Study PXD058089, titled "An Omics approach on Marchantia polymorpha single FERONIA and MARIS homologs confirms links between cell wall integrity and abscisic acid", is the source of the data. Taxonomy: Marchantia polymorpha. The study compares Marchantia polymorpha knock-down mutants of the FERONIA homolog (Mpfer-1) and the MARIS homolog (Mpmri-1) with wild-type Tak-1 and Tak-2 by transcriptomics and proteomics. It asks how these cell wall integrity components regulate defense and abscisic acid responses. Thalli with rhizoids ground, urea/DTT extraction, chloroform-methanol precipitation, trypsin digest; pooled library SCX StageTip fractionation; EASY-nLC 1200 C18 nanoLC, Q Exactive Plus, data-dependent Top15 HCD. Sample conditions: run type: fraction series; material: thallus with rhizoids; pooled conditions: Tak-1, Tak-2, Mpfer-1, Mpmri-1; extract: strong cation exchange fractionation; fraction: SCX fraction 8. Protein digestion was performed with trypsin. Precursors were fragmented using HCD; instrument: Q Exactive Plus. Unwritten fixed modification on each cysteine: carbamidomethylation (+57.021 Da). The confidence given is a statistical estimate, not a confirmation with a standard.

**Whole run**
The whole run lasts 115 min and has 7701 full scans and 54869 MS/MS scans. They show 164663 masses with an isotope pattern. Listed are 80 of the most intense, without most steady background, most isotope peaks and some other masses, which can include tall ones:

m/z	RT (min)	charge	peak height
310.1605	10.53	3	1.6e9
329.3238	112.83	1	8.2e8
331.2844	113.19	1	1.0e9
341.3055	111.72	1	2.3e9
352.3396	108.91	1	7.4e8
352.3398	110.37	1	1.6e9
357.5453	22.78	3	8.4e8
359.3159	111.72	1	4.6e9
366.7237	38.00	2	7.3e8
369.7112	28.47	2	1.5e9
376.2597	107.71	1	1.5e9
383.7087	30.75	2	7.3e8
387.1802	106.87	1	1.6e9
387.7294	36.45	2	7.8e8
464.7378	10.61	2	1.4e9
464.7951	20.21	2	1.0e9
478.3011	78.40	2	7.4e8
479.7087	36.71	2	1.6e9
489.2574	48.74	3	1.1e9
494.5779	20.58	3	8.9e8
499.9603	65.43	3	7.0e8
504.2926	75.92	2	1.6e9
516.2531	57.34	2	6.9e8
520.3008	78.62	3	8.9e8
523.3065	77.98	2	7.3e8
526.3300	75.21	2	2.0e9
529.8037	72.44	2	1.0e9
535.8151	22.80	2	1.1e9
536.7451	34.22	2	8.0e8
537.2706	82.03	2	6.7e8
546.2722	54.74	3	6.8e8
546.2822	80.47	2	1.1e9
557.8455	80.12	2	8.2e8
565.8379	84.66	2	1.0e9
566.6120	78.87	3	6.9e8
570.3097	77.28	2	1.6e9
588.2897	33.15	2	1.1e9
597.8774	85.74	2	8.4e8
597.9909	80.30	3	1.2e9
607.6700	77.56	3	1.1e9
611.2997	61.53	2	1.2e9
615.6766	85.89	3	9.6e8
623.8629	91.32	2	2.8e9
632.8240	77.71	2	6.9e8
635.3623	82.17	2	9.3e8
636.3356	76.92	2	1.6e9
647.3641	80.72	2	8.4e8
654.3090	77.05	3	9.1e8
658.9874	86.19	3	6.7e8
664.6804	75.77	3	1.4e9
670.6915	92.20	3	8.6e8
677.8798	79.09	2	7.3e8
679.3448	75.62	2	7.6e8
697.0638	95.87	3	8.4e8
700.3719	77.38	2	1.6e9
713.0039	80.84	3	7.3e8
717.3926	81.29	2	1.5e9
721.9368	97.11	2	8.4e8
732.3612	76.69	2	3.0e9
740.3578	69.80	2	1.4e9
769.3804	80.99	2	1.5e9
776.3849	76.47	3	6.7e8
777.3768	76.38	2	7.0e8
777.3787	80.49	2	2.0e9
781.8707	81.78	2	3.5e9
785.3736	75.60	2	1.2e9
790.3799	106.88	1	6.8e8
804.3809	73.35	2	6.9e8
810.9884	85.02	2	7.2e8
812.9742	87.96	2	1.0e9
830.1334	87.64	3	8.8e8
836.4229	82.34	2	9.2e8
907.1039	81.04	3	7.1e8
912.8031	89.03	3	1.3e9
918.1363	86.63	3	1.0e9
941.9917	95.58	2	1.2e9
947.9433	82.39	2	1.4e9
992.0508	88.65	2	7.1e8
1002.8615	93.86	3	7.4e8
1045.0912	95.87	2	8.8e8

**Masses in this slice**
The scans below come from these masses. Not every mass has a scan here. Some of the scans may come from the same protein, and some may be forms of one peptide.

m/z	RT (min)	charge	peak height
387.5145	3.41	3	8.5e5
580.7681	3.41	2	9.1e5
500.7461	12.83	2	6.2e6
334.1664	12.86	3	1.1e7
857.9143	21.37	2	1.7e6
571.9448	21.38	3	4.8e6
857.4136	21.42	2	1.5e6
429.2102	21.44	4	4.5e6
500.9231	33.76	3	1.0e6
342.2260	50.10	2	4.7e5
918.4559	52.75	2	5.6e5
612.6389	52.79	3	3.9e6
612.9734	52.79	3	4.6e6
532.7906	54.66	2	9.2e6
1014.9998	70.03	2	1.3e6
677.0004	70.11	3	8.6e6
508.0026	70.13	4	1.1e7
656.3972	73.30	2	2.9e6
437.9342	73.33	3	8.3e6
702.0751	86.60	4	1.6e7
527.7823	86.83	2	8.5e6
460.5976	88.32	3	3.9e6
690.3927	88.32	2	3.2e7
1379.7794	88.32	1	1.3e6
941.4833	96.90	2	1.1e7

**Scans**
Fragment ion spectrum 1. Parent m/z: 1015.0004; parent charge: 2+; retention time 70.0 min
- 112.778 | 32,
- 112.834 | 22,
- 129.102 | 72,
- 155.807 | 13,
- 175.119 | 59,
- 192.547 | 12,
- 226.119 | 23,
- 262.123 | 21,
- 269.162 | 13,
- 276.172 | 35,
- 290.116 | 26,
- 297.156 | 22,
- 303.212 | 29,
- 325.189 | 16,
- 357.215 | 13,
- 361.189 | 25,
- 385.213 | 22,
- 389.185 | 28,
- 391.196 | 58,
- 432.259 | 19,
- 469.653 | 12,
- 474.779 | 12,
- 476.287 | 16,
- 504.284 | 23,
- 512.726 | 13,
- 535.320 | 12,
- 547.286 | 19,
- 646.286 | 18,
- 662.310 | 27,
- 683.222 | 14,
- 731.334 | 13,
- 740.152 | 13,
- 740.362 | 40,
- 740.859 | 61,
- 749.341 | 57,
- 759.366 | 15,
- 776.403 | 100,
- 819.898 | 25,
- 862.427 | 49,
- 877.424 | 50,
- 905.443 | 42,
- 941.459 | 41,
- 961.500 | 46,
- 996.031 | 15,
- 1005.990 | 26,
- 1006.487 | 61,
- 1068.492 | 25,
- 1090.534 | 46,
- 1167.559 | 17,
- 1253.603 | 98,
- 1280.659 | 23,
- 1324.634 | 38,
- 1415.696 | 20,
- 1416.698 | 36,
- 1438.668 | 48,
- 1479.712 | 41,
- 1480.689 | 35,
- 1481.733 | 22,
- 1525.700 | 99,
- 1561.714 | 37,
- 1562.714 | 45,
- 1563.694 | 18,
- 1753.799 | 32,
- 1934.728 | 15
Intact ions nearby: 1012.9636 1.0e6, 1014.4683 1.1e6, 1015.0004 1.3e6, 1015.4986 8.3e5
Interpretation: FKDISNAYEVLSDDEKR (0.99)
Source protein: Uncharacterized protein (Mp_4g23570, A0AAF6BD09)
Fragment annotation:
175.12	y(1)
303.21	y(2)
432.26	y(3)
547.29	y(4)
662.31	y(5)
749.34	y(6)
862.43	y(7)
961.50	y(8)
1090.53	y(9)
1253.60	y(10)
1324.63	y(11)
1438.67	y(12)
1525.70	y(13)
819.90	y(14) 2+
1753.80	y(15)
877.42	y(15) 2+
941.46	y(16) 2+
276.17	b(2)
391.20	b(3)
504.28	b(4)
776.40	b(7)
1068.49	b(9)
1167.56	b(10)
1280.66	b(11)
731.33	y(6)-H2O
759.37	b(7)-NH3
476.29	a(4)
1005.99	p-H2O 2+
1006.49	p-NH3 2+
357.22	int(KDI)

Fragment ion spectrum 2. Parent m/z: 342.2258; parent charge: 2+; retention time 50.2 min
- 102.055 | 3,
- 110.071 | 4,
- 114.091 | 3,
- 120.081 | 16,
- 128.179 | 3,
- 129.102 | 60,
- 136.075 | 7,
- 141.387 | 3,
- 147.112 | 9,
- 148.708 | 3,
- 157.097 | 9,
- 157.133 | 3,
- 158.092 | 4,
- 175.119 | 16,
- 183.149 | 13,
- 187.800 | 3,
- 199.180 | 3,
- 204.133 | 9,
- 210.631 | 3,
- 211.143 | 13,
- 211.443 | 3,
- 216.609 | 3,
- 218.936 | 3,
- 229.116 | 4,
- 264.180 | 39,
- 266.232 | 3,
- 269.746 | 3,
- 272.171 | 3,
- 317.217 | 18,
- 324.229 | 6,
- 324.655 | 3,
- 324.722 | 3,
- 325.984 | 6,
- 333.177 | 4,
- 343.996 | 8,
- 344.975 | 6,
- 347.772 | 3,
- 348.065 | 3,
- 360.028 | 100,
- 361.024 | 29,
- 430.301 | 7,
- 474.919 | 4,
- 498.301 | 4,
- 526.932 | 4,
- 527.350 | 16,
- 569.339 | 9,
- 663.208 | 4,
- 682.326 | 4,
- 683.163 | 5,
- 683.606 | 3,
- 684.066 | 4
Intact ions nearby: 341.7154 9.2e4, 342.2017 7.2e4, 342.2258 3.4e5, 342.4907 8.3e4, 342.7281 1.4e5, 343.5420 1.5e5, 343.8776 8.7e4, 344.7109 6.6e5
Interpretation: GVPLLGK (0.85)
Source protein: Uncharacterized protein (Mp_4g23570, A0AAF6BD09)
Fragment annotation:
147.11	y(1)
204.13	y(2)
317.22	y(3)
430.30	y(4)
527.35	y(5)
264.18	y(5) 2+
157.10	b(2)
129.10	a(2)
324.23	int(PLL)

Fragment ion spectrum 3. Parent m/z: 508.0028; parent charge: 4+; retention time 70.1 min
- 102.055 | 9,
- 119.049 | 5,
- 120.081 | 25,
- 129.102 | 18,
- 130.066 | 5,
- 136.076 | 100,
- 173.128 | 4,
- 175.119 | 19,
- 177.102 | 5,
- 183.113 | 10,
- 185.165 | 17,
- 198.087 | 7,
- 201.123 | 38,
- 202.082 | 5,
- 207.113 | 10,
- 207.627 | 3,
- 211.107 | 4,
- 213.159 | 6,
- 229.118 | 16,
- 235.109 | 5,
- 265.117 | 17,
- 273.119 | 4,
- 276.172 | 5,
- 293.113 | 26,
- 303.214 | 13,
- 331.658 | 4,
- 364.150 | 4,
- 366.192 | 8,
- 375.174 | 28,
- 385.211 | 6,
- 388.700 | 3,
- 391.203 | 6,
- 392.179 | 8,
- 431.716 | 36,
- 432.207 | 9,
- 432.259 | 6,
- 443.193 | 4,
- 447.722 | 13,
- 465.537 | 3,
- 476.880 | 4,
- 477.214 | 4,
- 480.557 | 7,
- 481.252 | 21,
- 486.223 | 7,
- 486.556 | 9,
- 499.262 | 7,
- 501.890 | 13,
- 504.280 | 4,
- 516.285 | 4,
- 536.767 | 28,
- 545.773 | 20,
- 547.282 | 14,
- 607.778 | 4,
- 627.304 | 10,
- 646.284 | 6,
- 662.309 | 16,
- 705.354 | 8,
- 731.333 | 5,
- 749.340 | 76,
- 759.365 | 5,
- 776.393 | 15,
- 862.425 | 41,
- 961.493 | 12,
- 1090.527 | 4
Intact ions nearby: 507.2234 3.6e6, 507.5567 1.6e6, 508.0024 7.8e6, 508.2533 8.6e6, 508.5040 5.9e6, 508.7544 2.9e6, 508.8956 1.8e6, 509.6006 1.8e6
Same neutral mass as scan 1, at another charge and at about the same time. The peaks in common include scan 1's y(2), y(3), y(4), y(5), y(6), y(7), y(8) and y(9).
Interpretation: FKDISNAYEVLSDDEKR (0.99)
Source protein: Uncharacterized protein (Mp_4g23570, A0AAF6BD09)
Fragment annotation:
175.12	y(1)
303.21	y(2)
432.26	y(3)
547.28	y(4)
662.31	y(5)
331.66	y(5) 2+
749.34	y(6)
375.17	y(6) 2+
862.43	y(7)
431.72	y(7) 2+
961.49	y(8)
481.25	y(8) 2+
1090.53	y(9)
545.77	y(9) 2+
627.30	y(10) 2+
276.17	b(2)
504.28	b(4)
705.35	b(6)
776.39	b(7)
388.70	b(7) 2+
207.63	y(3)-H2O 2+
731.33	y(6)-H2O
536.77	y(9)-H2O 2+
759.37	b(7)-NH3
173.13	int(IS-CO)
183.11	int(IS-H2O)
185.17	int(VL-CO)
201.12	int(IS)
202.08	int(SN)
207.11	int(AY-CO)
213.16	int(VL)
229.12	int(DI)
235.11	int(AY)
265.12	int(YE-CO)
273.12	int(SNA)
293.11	int(YE)
364.15	int(AYE)
392.18	int(YEV)
102.06	immonium E
120.08	immonium F
136.08	immonium Y

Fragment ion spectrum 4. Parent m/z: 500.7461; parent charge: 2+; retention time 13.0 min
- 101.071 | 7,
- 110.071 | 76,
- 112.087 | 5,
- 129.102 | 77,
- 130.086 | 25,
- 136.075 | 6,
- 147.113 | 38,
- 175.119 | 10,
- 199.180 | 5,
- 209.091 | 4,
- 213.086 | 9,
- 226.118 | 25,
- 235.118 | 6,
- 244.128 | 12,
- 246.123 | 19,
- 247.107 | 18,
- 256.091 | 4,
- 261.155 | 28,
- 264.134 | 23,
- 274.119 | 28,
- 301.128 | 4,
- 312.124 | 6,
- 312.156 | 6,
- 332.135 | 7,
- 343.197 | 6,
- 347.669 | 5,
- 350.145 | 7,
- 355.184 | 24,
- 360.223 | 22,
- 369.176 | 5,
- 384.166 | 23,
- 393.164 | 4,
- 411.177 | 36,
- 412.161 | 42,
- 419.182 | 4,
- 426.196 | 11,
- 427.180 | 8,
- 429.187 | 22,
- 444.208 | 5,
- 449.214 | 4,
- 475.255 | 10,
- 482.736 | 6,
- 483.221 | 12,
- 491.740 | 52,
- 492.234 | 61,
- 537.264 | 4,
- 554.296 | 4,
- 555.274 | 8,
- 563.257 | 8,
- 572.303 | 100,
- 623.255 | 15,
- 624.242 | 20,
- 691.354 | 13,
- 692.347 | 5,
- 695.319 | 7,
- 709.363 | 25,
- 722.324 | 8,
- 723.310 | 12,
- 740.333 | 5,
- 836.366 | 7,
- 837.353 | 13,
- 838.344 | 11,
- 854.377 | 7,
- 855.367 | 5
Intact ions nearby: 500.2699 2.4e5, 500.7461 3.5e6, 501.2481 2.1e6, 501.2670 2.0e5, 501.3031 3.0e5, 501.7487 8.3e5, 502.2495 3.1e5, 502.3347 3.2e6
Interpretation: QYHPDVNK (0.99)
Source protein: Uncharacterized protein (Mp_4g23570, A0AAF6BD09)
Fragment annotation:
147.11	y(1)
261.16	y(2)
360.22	y(3)
475.26	y(4)
572.30	y(5)
709.36	y(6)
355.18	y(6) 2+
429.19	b(3)
740.33	b(6)
854.38	b(7)
129.10	y(1)-H2O
130.09	y(1)-NH3
244.13	y(2)-NH3
343.20	y(3)-NH3
554.30	y(5)-H2O
555.27	y(5)-NH3
691.35	y(6)-H2O
274.12	b(2)-H2O
411.18	b(3)-H2O
412.16	b(3)-NH3
623.26	b(5)-H2O
624.24	b(5)-NH3
722.32	b(6)-H2O
723.31	b(6)-NH3
836.37	b(7)-H2O
837.35	b(7)-NH3
419.18	b(7)-NH3 2+
101.07	a(1)
264.13	a(2)
491.74	p-H2O 2+
492.23	p-NH3 2+
213.09	int(PD)
235.12	int(HP)
301.13	int(YH)
312.16	int(PDV)
350.15	int(HPD)
426.20	int(PDVN)
449.21	int(HPDV)
110.07	immonium H
136.08	immonium Y

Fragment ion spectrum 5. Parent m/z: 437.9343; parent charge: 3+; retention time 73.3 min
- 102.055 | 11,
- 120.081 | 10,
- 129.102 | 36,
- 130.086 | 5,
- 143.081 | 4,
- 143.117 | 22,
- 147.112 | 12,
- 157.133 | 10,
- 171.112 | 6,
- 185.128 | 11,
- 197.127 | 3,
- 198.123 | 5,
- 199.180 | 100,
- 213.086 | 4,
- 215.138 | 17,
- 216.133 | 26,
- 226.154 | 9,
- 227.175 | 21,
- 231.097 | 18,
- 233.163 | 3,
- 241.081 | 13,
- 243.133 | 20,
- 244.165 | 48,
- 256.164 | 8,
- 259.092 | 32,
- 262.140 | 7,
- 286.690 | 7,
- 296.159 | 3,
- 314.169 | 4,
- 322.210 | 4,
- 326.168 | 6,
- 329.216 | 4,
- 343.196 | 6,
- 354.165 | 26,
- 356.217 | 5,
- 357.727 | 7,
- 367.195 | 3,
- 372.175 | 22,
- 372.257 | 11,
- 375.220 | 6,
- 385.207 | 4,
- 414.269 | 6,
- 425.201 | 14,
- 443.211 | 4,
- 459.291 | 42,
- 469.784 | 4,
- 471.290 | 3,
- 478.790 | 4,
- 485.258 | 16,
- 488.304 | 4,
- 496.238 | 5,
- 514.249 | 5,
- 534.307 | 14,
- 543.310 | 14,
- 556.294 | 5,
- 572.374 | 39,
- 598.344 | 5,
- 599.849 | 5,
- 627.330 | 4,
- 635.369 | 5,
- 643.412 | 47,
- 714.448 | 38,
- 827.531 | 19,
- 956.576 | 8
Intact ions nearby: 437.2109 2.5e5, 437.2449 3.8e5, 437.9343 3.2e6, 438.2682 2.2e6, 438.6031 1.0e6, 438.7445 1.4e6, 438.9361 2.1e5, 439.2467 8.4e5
Interpretation: LIEELAALSKPK (0.99)
Source protein: Uncharacterized protein (Mp_4g23570, A0AAF6BD09)
Fragment annotation:
147.11	y(1)
244.17	y(2)
372.26	y(3)
459.29	y(4)
572.37	y(5)
286.69	y(5) 2+
643.41	y(6)
322.21	y(6) 2+
714.45	y(7)
357.73	y(7) 2+
827.53	y(8)
414.27	y(8) 2+
956.58	y(9)
478.79	y(9) 2+
543.31	y(10) 2+
599.85	y(11) 2+
227.18	b(2)
356.22	b(3)
485.26	b(4)
598.34	b(5)
129.10	y(1)-H2O
130.09	y(1)-NH3
226.15	y(2)-H2O
469.78	y(9)-H2O 2+
534.31	y(10)-H2O 2+
199.18	a(2)
143.08	int(AA)
157.13	int(LA-CO)
185.13	int(LA)
198.12	int(SK-H2O)
215.14	int(IE-CO)
216.13	int(SK)
231.10	int(EE-CO)
241.08	int(EE-H2O)
243.13	int(IE)
256.16	int(LAA)
259.09	int(EE)
296.16	int(ELA-H2O)
314.17	int(ELA)
329.22	int(LSK)
343.20	int(AALS)
354.17	int(IEE-H2O)
372.18	int(IEE)
385.21	int(ELAA)
443.21	int(EELA)
102.06	immonium E

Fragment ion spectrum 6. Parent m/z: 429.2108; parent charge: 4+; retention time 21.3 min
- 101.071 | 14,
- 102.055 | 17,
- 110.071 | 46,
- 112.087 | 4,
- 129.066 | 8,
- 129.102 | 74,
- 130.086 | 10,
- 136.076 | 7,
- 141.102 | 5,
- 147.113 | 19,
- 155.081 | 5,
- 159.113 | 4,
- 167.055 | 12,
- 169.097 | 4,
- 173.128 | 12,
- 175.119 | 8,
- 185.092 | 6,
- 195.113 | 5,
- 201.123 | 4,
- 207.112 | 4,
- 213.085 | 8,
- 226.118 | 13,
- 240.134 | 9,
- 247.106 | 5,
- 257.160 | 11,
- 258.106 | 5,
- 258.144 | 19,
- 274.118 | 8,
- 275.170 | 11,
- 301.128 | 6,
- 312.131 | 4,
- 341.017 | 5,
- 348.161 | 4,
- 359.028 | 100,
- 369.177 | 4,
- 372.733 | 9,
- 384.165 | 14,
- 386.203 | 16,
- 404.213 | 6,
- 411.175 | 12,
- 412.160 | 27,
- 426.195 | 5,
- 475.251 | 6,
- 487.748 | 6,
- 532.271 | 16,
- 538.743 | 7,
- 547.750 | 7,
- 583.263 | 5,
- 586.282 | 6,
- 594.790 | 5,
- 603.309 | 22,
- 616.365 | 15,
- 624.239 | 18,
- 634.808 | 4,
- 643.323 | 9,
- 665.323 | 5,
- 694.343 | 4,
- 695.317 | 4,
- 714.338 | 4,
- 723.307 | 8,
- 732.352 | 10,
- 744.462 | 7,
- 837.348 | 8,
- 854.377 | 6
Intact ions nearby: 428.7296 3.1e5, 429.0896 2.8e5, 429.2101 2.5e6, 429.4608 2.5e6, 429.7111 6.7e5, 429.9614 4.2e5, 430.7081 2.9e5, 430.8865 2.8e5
Interpretation: QYHPDVNKEAGAEQK (0.99)
Source protein: Uncharacterized protein (Mp_4g23570, A0AAF6BD09)
Fragment annotation:
147.11	y(1)
275.17	y(2)
404.21	y(3)
475.25	y(4)
532.27	y(5)
603.31	y(6)
732.35	y(7)
487.75	y(9) 2+
594.79	y(11) 2+
643.32	y(12) 2+
854.38	b(7)
129.10	y(1)-H2O
130.09	y(1)-NH3
257.16	y(2)-H2O
258.14	y(2)-NH3
386.20	y(3)-H2O
586.28	y(6)-NH3
714.34	y(7)-H2O
634.81	y(12)-NH3 2+
274.12	b(2)-H2O
411.18	b(3)-H2O
412.16	b(3)-NH3
624.24	b(5)-NH3
312.13	b(5)-H2O 2+
723.31	b(6)-NH3
837.35	b(7)-NH3
547.75	b(9)-NH3 2+
583.26	b(10)-NH3 2+
101.07	a(1)
129.07	int(AG)
185.09	int(PD-CO)
213.09	int(PD)
258.11	int(EQ)
301.13	int(YH)
426.20	int(PDVN)
102.06	immonium E
110.07	immonium H
136.08	immonium Y

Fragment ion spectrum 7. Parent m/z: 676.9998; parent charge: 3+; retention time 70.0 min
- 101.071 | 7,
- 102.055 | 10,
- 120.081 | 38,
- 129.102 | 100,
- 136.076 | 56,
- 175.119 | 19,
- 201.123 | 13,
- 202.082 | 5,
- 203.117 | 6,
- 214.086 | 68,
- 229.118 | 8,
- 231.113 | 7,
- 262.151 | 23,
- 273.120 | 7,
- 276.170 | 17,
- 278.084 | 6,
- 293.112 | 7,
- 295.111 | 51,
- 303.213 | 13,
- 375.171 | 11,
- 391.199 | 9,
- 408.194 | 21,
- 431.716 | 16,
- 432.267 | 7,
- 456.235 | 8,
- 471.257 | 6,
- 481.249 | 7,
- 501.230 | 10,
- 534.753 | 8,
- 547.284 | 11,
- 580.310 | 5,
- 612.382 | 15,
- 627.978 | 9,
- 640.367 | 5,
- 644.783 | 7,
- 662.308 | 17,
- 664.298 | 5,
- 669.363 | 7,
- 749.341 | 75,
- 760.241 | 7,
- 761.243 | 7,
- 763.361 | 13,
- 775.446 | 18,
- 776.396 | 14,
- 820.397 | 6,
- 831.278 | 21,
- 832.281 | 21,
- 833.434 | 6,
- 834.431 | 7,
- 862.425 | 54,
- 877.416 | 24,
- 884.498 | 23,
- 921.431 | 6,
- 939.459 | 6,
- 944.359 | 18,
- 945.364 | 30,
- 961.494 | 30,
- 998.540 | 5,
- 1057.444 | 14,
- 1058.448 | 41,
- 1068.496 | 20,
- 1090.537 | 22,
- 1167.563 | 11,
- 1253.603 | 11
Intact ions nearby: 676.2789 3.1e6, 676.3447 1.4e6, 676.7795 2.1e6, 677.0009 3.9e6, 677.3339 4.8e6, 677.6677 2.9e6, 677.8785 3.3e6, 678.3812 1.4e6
Same neutral mass as scan 3, in a different charge state and at about the same time. Shared peaks include scan 3's y(5), y(6), y(6) 2+, y(7), y(7) 2+, y(8), y(8) 2+ and y(9).
Interpretation: FKDISNAYEVLSDDEKR (0.99)
Source protein: Uncharacterized protein (Mp_4g23570, A0AAF6BD09)
Fragment annotation:
175.12	y(1)
303.21	y(2)
547.28	y(4)
662.31	y(5)
749.34	y(6)
375.17	y(6) 2+
862.43	y(7)
431.72	y(7) 2+
961.49	y(8)
481.25	y(8) 2+
1090.54	y(9)
1253.60	y(10)
763.36	y(13) 2+
877.42	y(15) 2+
627.98	y(16) 3+
276.17	b(2)
391.20	b(3)
776.40	b(7)
939.46	b(8)
1068.50	b(9)
534.75	b(9) 2+
1167.56	b(10)
201.12	int(IS)
202.08	int(SN)
229.12	int(DI)
273.12	int(SNA)
293.11	int(YE)
102.06	immonium E
120.08	immonium F
136.08	immonium Y

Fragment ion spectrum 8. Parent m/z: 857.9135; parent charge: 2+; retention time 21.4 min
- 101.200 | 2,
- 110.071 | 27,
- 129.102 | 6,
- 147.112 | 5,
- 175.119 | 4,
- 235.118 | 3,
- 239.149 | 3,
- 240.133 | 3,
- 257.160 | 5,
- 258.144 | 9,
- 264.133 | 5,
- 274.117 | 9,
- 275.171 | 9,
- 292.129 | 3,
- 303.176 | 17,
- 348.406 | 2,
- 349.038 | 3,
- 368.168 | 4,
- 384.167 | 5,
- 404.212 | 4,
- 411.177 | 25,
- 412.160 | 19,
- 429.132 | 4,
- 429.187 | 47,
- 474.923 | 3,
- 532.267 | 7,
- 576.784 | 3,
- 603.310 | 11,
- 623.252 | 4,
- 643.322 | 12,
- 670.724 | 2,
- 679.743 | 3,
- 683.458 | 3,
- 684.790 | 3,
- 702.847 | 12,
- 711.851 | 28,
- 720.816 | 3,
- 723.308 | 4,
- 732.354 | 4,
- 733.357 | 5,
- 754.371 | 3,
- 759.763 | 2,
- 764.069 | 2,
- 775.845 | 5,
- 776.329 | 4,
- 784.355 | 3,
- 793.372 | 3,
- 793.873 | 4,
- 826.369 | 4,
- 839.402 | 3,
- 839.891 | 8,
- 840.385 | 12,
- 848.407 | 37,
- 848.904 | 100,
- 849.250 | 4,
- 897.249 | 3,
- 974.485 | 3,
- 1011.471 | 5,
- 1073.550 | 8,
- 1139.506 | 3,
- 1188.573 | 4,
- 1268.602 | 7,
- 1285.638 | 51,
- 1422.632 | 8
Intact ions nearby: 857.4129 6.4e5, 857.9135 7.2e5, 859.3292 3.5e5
Interpretation: QYHPDVNKEAGAEQK isolated at M+1 (0.99)
Source protein: Uncharacterized protein (Mp_4g23570, A0AAF6BD09)
Fragment annotation:
147.11	y(1)
275.17	y(2)
404.21	y(3)
532.27	y(5)
603.31	y(6)
732.35	y(7)
974.49	y(9)
1073.55	y(10)
1188.57	y(11)
1285.64	y(12)
643.32	y(12) 2+
711.85	y(13) 2+
793.37	y(14) 2+
292.13	b(2)
429.19	b(3)
784.36	b(14) 2+
129.10	y(1)-H2O
257.16	y(2)-H2O
258.14	y(2)-NH3
1268.60	y(12)-NH3
702.85	y(13)-H2O 2+
274.12	b(2)-H2O
411.18	b(3)-H2O
412.16	b(3)-NH3
623.25	b(5)-H2O
723.31	b(6)-NH3
1422.63	b(13)-NH3
775.85	b(14)-NH3 2+
264.13	a(2)
848.41	p-H2O 2+
848.90	p-NH3 2+
235.12	int(HP)
110.07	immonium H
733.36	y(7) iso1
793.87	y(14) 2+ iso1

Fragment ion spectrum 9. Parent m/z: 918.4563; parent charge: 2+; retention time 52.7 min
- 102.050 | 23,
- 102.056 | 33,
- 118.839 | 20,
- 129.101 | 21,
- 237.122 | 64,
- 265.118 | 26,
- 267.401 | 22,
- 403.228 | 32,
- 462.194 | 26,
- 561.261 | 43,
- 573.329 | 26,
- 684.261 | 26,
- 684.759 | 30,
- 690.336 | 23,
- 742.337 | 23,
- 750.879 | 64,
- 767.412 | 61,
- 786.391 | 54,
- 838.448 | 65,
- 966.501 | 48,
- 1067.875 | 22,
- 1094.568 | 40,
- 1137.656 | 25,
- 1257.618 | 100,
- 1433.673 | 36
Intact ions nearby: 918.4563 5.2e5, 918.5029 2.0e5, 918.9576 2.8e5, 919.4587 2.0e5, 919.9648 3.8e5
Interpretation: TYAGSVYQQAGHAVAGGAK (0.99)
Source protein: Uncharacterized protein (AXG93_1154s1460, A0A176WTT7)
Fragment annotation:
403.23	y(5)
573.33	y(7)
767.41	y(9)
838.45	y(10)
966.50	y(11)
1094.57	y(12)
1257.62	y(13)
750.88	y(16) 2+
786.39	y(17) 2+
265.12	b(2)
742.34	b(7)
1433.67	b(14)
129.10	y(1)-H2O
462.19	b(5)-H2O
561.26	b(6)-H2O
237.12	a(2)

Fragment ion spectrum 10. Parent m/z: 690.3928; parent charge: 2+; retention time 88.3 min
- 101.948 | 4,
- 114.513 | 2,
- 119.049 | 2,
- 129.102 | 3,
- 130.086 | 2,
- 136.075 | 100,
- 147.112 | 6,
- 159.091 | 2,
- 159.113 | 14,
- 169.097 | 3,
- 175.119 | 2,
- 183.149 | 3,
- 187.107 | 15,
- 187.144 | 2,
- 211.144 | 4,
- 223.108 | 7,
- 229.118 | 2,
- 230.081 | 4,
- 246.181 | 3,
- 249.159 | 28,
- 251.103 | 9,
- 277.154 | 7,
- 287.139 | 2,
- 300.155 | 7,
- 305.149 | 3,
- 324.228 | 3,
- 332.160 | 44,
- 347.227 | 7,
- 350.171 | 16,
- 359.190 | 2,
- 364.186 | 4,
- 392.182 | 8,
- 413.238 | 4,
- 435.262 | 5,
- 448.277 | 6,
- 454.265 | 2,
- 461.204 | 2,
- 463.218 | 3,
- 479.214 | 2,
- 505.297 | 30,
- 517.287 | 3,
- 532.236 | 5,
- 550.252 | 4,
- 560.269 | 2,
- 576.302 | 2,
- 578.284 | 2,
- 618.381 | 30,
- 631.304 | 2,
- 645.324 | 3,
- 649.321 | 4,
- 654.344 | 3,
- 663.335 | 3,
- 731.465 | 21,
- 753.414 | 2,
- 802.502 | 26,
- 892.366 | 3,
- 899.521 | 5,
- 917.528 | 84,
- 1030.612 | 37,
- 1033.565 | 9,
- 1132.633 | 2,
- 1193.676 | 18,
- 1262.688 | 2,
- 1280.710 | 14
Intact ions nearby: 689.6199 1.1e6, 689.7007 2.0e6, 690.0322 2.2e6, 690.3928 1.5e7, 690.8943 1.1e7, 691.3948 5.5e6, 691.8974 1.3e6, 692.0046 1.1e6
Interpretation: VSYIDAILGTTVK (0.99)
Source protein: Uncharacterized protein (Mp_4g23570, A0AAF6BD09)
Fragment annotation:
147.11	y(1)
246.18	y(2)
347.23	y(3)
448.28	y(4)
505.30	y(5)
618.38	y(6)
731.47	y(7)
802.50	y(8)
917.53	y(9)
1030.61	y(10)
1193.68	y(11)
1280.71	y(12)
187.11	b(2)
350.17	b(3)
578.28	b(5)
649.32	b(6)
129.10	y(1)-H2O
130.09	y(1)-NH3
899.52	y(9)-H2O
1262.69	y(12)-H2O
169.10	b(2)-H2O
332.16	b(3)-H2O
560.27	b(5)-H2O
631.30	b(6)-H2O
159.11	a(2)
223.11	int(SY-CO)
229.12	int(ID)
249.16	int(YI-CO)
251.10	int(SY)
277.15	int(YI)
300.16	int(IDA)
359.19	int(GTTV)
364.19	int(SYI)
392.18	int(YID)
413.24	int(IDAI)
463.22	int(YIDA)
479.21	int(SYID)
136.08	immonium Y

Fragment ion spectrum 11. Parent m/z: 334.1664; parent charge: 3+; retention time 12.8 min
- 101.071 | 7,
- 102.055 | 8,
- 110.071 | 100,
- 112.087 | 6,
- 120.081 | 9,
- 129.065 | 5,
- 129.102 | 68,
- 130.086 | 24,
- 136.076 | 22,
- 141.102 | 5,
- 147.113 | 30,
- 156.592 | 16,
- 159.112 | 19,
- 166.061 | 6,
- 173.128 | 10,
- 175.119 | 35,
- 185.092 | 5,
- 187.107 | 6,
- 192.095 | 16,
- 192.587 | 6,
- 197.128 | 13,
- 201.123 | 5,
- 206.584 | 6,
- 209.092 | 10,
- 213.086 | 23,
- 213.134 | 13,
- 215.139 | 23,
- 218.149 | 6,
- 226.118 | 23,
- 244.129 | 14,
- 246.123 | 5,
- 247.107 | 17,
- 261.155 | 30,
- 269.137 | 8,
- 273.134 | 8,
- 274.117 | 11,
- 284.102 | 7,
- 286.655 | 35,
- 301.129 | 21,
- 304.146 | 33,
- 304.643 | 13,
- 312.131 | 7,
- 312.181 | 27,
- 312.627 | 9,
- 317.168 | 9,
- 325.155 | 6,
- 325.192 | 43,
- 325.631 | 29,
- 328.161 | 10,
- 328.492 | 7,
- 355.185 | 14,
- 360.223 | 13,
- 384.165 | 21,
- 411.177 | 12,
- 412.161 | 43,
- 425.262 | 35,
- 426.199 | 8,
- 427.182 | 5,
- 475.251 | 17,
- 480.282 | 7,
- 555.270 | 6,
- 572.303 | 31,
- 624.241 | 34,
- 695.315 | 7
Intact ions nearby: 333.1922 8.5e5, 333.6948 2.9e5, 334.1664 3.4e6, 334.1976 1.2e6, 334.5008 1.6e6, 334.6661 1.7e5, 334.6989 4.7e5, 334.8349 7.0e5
The same neutral mass as scan 4, at another charge and at about the same time. Shared peaks include that scan's y(1), y(2), y(3), y(4), y(5) and y(6) 2+.
Interpretation: QYHPDVNK (0.99)
Source protein: Uncharacterized protein (Mp_4g23570, A0AAF6BD09)
Fragment annotation:
147.11	y(1)
261.16	y(2)
360.22	y(3)
475.25	y(4)
572.30	y(5)
286.66	y(5) 2+
355.19	y(6) 2+
129.10	y(1)-H2O
130.09	y(1)-NH3
244.13	y(2)-NH3
274.12	b(2)-H2O
411.18	b(3)-H2O
412.16	b(3)-NH3
206.58	b(3)-NH3 2+
624.24	b(5)-NH3
312.13	b(5)-H2O 2+
312.63	b(5)-NH3 2+
101.07	a(1)
328.16	p-H2O 3+
328.49	p-NH3 3+
185.09	int(PD-CO)
213.09	int(PD)
273.13	int(YH-CO)
301.13	int(YH)
426.20	int(PDVN)
110.07	immonium H
136.08	immonium Y

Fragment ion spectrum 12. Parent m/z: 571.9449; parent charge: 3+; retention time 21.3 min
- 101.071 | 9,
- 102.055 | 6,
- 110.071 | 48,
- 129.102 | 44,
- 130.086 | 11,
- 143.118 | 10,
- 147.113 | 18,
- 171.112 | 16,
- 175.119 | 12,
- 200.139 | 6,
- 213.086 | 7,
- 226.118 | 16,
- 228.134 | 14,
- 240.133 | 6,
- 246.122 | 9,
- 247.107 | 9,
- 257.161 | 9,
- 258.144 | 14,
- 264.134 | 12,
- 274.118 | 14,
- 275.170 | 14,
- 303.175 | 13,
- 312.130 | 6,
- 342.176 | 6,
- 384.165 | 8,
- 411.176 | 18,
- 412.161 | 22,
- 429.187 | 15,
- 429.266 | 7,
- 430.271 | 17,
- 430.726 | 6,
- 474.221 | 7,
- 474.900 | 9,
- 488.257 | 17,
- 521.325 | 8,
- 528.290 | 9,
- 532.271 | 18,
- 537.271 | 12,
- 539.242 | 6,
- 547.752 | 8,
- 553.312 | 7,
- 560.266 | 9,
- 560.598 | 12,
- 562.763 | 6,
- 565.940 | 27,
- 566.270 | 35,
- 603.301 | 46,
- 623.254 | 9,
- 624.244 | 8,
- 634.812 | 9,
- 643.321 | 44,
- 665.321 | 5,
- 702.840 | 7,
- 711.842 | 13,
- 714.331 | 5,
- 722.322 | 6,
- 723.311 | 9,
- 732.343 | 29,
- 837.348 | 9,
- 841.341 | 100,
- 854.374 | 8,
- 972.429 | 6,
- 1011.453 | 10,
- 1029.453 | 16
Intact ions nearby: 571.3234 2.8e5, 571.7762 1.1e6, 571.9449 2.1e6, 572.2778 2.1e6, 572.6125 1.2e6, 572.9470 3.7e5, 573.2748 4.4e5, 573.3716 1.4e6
Same neutral mass as scan 6, at another charge and at about the same time. The peaks in common include that scan's b(7), y(1), y(2), y(5), y(6), y(7) and y(12) 2+.
Interpretation: QYHPDVNKEAGAEQK (0.99)
Source protein: Uncharacterized protein (Mp_4g23570, A0AAF6BD09)
Fragment annotation:
147.11	y(1)
275.17	y(2)
532.27	y(5)
603.30	y(6)
732.34	y(7)
430.73	y(8) 2+
643.32	y(12) 2+
711.84	y(13) 2+
474.90	y(13) 3+
429.19	b(3)
854.37	b(7)
129.10	y(1)-H2O
130.09	y(1)-NH3
257.16	y(2)-H2O
258.14	y(2)-NH3
714.33	y(7)-H2O
634.81	y(12)-NH3 2+
702.84	y(13)-H2O 2+
274.12	b(2)-H2O
411.18	b(3)-H2O
412.16	b(3)-NH3
623.25	b(5)-H2O
624.24	b(5)-NH3
312.13	b(5)-H2O 2+
722.32	b(6)-H2O
723.31	b(6)-NH3
837.35	b(7)-NH3
547.75	b(9)-NH3 2+
101.07	a(1)
264.13	a(2)
565.94	p-H2O 3+
566.27	p-NH3 3+
213.09	int(PD)
102.06	immonium E
110.07	immonium H

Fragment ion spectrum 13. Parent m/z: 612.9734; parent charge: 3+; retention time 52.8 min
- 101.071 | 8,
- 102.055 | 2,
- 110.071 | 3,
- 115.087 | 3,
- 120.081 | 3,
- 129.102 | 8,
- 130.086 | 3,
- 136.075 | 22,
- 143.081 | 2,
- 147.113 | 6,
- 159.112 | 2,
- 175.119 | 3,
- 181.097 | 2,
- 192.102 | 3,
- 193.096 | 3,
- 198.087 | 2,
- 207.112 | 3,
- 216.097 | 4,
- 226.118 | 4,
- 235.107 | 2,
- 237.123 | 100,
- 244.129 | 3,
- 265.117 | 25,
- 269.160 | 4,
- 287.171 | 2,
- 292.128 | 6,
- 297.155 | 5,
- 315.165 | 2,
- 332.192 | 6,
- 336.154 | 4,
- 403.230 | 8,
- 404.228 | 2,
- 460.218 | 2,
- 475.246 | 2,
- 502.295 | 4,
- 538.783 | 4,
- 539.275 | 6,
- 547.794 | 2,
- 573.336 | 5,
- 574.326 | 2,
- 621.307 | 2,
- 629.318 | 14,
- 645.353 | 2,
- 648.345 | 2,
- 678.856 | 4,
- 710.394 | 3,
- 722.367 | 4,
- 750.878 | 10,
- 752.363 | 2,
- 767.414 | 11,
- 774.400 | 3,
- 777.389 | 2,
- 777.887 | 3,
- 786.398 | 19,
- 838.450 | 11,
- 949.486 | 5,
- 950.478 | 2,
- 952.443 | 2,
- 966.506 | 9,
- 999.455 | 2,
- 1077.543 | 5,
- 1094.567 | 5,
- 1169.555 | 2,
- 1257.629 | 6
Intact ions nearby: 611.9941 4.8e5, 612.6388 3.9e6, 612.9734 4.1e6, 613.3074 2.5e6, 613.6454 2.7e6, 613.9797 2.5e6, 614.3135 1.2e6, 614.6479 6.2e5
Interpretation: TYAGSVYQQAGHAVAGGAK isolated at M+1 (0.99)
Source protein: Uncharacterized protein (AXG93_1154s1460, A0A176WTT7)
Fragment annotation:
147.11	y(1)
332.19	y(4)
403.23	y(5)
502.30	y(6)
573.34	y(7)
287.17	y(7) 2+
710.39	y(8)
767.41	y(9)
838.45	y(10)
966.51	y(11)
1094.57	y(12)
1257.63	y(13)
629.32	y(13) 2+
678.86	y(14) 2+
722.37	y(15) 2+
750.88	y(16) 2+
786.40	y(17) 2+
265.12	b(2)
336.15	b(3)
129.10	y(1)-H2O
130.09	y(1)-NH3
315.17	y(4)-NH3
949.49	y(11)-NH3
475.25	y(11)-NH3 2+
1077.54	y(12)-NH3
539.28	y(12)-NH3 2+
777.39	y(17)-H2O 2+
777.89	y(17)-NH3 2+
237.12	a(2)
198.09	int(AGS-H2O)
207.11	int(YA-CO)
216.10	int(AGS)
226.12	int(GSV-H2O)
235.11	int(YA)
244.13	int(GSV)
292.13	int(YQ)
101.07	immonium Q
110.07	immonium H
136.08	immonium Y

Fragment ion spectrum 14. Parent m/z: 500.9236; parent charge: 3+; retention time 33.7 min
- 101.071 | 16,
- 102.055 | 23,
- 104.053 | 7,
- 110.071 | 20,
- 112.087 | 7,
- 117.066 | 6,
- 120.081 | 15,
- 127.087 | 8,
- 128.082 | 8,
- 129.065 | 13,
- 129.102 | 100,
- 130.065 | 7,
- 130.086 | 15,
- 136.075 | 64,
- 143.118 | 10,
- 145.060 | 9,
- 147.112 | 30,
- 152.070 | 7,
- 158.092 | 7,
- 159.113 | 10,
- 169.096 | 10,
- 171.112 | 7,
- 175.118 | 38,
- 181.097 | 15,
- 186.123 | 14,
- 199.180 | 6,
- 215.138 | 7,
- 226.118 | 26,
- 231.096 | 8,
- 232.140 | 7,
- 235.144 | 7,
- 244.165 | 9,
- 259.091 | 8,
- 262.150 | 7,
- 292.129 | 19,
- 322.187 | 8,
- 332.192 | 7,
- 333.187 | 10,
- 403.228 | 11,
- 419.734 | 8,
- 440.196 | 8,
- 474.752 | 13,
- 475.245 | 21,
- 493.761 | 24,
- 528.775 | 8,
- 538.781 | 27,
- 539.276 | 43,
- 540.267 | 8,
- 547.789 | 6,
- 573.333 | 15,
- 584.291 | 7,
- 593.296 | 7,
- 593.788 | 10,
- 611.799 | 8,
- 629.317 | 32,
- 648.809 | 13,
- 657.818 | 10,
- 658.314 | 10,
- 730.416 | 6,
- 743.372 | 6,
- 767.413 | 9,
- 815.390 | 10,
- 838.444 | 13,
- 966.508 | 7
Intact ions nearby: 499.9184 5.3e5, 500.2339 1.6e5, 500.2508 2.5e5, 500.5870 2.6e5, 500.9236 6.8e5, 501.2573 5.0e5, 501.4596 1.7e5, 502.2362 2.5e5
Compared with scan 9, the neutral mass is about 335.15 Da lighter. The peaks in common include that scan's y(5), y(7), y(9), y(10) and y(11).
Interpretation: GSVYQQAGHAVAGGAK (0.99)
Source protein: Uncharacterized protein (AXG93_1154s1460, A0A176WTT7)
Fragment annotation:
147.11	y(1)
332.19	y(4)
403.23	y(5)
573.33	y(7)
767.41	y(9)
838.44	y(10)
966.51	y(11)
547.79	y(12) 2+
629.32	y(13) 2+
145.06	b(2)
129.10	y(1)-H2O
130.09	y(1)-NH3
475.25	y(11)-NH3 2+
539.28	y(12)-NH3 2+
226.12	b(3)-H2O
117.07	a(2)
101.07	immonium Q
110.07	immonium H
136.08	immonium Y

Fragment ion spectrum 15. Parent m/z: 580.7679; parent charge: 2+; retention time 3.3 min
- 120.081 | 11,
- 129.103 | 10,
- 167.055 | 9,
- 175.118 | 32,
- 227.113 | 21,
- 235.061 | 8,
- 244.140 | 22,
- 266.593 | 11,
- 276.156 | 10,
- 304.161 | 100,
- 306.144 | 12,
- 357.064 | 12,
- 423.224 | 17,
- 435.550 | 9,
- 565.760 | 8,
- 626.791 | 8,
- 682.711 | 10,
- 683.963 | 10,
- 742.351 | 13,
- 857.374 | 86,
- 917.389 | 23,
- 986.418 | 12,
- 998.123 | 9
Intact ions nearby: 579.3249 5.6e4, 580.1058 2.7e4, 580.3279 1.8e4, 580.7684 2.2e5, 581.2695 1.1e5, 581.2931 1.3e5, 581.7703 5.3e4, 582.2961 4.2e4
Interpretation: SRPTQGDDER (0.90)
Source protein: Uncharacterized protein (Mp_4g23570, A0AAF6BD09)
Fragment annotation:
175.12	y(1)
304.16	y(2)
917.39	y(8)
244.14	b(2)
742.35	b(7)
857.37	b(8)
986.42	b(9)
227.11	b(2)-NH3

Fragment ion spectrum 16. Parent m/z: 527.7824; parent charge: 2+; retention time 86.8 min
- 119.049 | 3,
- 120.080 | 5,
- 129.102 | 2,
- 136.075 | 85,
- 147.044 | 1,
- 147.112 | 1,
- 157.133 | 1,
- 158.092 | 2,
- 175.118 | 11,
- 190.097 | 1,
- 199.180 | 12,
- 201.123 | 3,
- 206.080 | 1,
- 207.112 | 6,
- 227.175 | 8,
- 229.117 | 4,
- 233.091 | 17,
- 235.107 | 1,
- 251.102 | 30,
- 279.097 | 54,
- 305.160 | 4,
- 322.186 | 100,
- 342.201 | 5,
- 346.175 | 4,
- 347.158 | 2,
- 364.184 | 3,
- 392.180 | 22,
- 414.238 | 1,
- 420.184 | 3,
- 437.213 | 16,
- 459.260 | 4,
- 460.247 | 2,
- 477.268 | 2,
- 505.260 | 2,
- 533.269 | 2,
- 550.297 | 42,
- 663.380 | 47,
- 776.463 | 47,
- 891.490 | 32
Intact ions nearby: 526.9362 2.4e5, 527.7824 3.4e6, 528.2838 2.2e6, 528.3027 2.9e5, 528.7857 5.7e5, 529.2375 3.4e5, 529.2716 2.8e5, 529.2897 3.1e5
Interpretation: YDLLLDFR (0.99)
Source protein: Uncharacterized protein (Mp_4g23570, A0AAF6BD09)
Fragment annotation:
175.12	y(1)
322.19	y(2)
437.21	y(3)
550.30	y(4)
663.38	y(5)
776.46	y(6)
891.49	y(7)
279.10	b(2)
392.18	b(3)
505.26	b(4)
158.09	y(1)-NH3
305.16	y(2)-NH3
420.18	y(3)-NH3
533.27	y(4)-NH3
251.10	a(2)
364.18	a(3)
477.27	a(4)
199.18	int(LL-CO)
201.12	int(DL-CO)
227.18	int(LL)
229.12	int(DL)
342.20	int(DLL)
120.08	immonium F
136.08	immonium Y

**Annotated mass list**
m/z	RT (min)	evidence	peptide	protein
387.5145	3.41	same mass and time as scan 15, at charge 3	SRPTQGDDER	Uncharacterized protein (A0AAF6BD09)
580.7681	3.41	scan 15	SRPTQGDDER	Uncharacterized protein (A0AAF6BD09)
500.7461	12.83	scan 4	QYHPDVNK	Uncharacterized protein (A0AAF6BD09)
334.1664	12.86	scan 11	QYHPDVNK	Uncharacterized protein (A0AAF6BD09)
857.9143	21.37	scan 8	QYHPDVNKEAGAEQK isolated at M+1	Uncharacterized protein (A0AAF6BD09)
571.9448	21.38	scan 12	QYHPDVNKEAGAEQK	Uncharacterized protein (A0AAF6BD09)
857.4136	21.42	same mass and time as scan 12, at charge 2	QYHPDVNKEAGAEQK	Uncharacterized protein (A0AAF6BD09)
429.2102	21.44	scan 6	QYHPDVNKEAGAEQK	Uncharacterized protein (A0AAF6BD09)
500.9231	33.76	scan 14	GSVYQQAGHAVAGGAK	Uncharacterized protein (A0A176WTT7)
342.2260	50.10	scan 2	GVPLLGK	Uncharacterized protein (A0AAF6BD09)
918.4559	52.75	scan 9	TYAGSVYQQAGHAVAGGAK	Uncharacterized protein (A0A176WTT7)
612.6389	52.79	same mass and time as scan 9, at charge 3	TYAGSVYQQAGHAVAGGAK	Uncharacterized protein (A0A176WTT7)
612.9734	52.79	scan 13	TYAGSVYQQAGHAVAGGAK isolated at M+1	Uncharacterized protein (A0A176WTT7)
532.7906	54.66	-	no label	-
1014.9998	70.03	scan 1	FKDISNAYEVLSDDEKR	Uncharacterized protein (A0AAF6BD09)
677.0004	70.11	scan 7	FKDISNAYEVLSDDEKR	Uncharacterized protein (A0AAF6BD09)
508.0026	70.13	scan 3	FKDISNAYEVLSDDEKR	Uncharacterized protein (A0AAF6BD09)
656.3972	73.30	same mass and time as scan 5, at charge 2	LIEELAALSKPK	Uncharacterized protein (A0AAF6BD09)
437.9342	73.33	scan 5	LIEELAALSKPK	Uncharacterized protein (A0AAF6BD09)
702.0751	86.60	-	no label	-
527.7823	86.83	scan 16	YDLLLDFR	Uncharacterized protein (A0AAF6BD09)
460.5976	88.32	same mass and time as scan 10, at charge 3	VSYIDAILGTTVK	Uncharacterized protein (A0AAF6BD09)
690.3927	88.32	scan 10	VSYIDAILGTTVK	Uncharacterized protein (A0AAF6BD09)
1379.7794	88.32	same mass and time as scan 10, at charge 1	VSYIDAILGTTVK	Uncharacterized protein (A0AAF6BD09)
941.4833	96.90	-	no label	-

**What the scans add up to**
- Scans 1, 2, 3, 4, 5, 6, 7, 8, 10, 11, 12, 15 and 16: 8 peptides of Uncharacterized protein (Mp_4g23570, A0AAF6BD09). These scans cover residues 114-145, 192-209, 355-367, 395-401 and 427-438 of its 444 residues.
- Scans 9, 13 and 14: 2 peptides of Uncharacterized protein (AXG93_1154s1460, A0A176WTT7). These scans cover residues 29-47 of its 706 residues.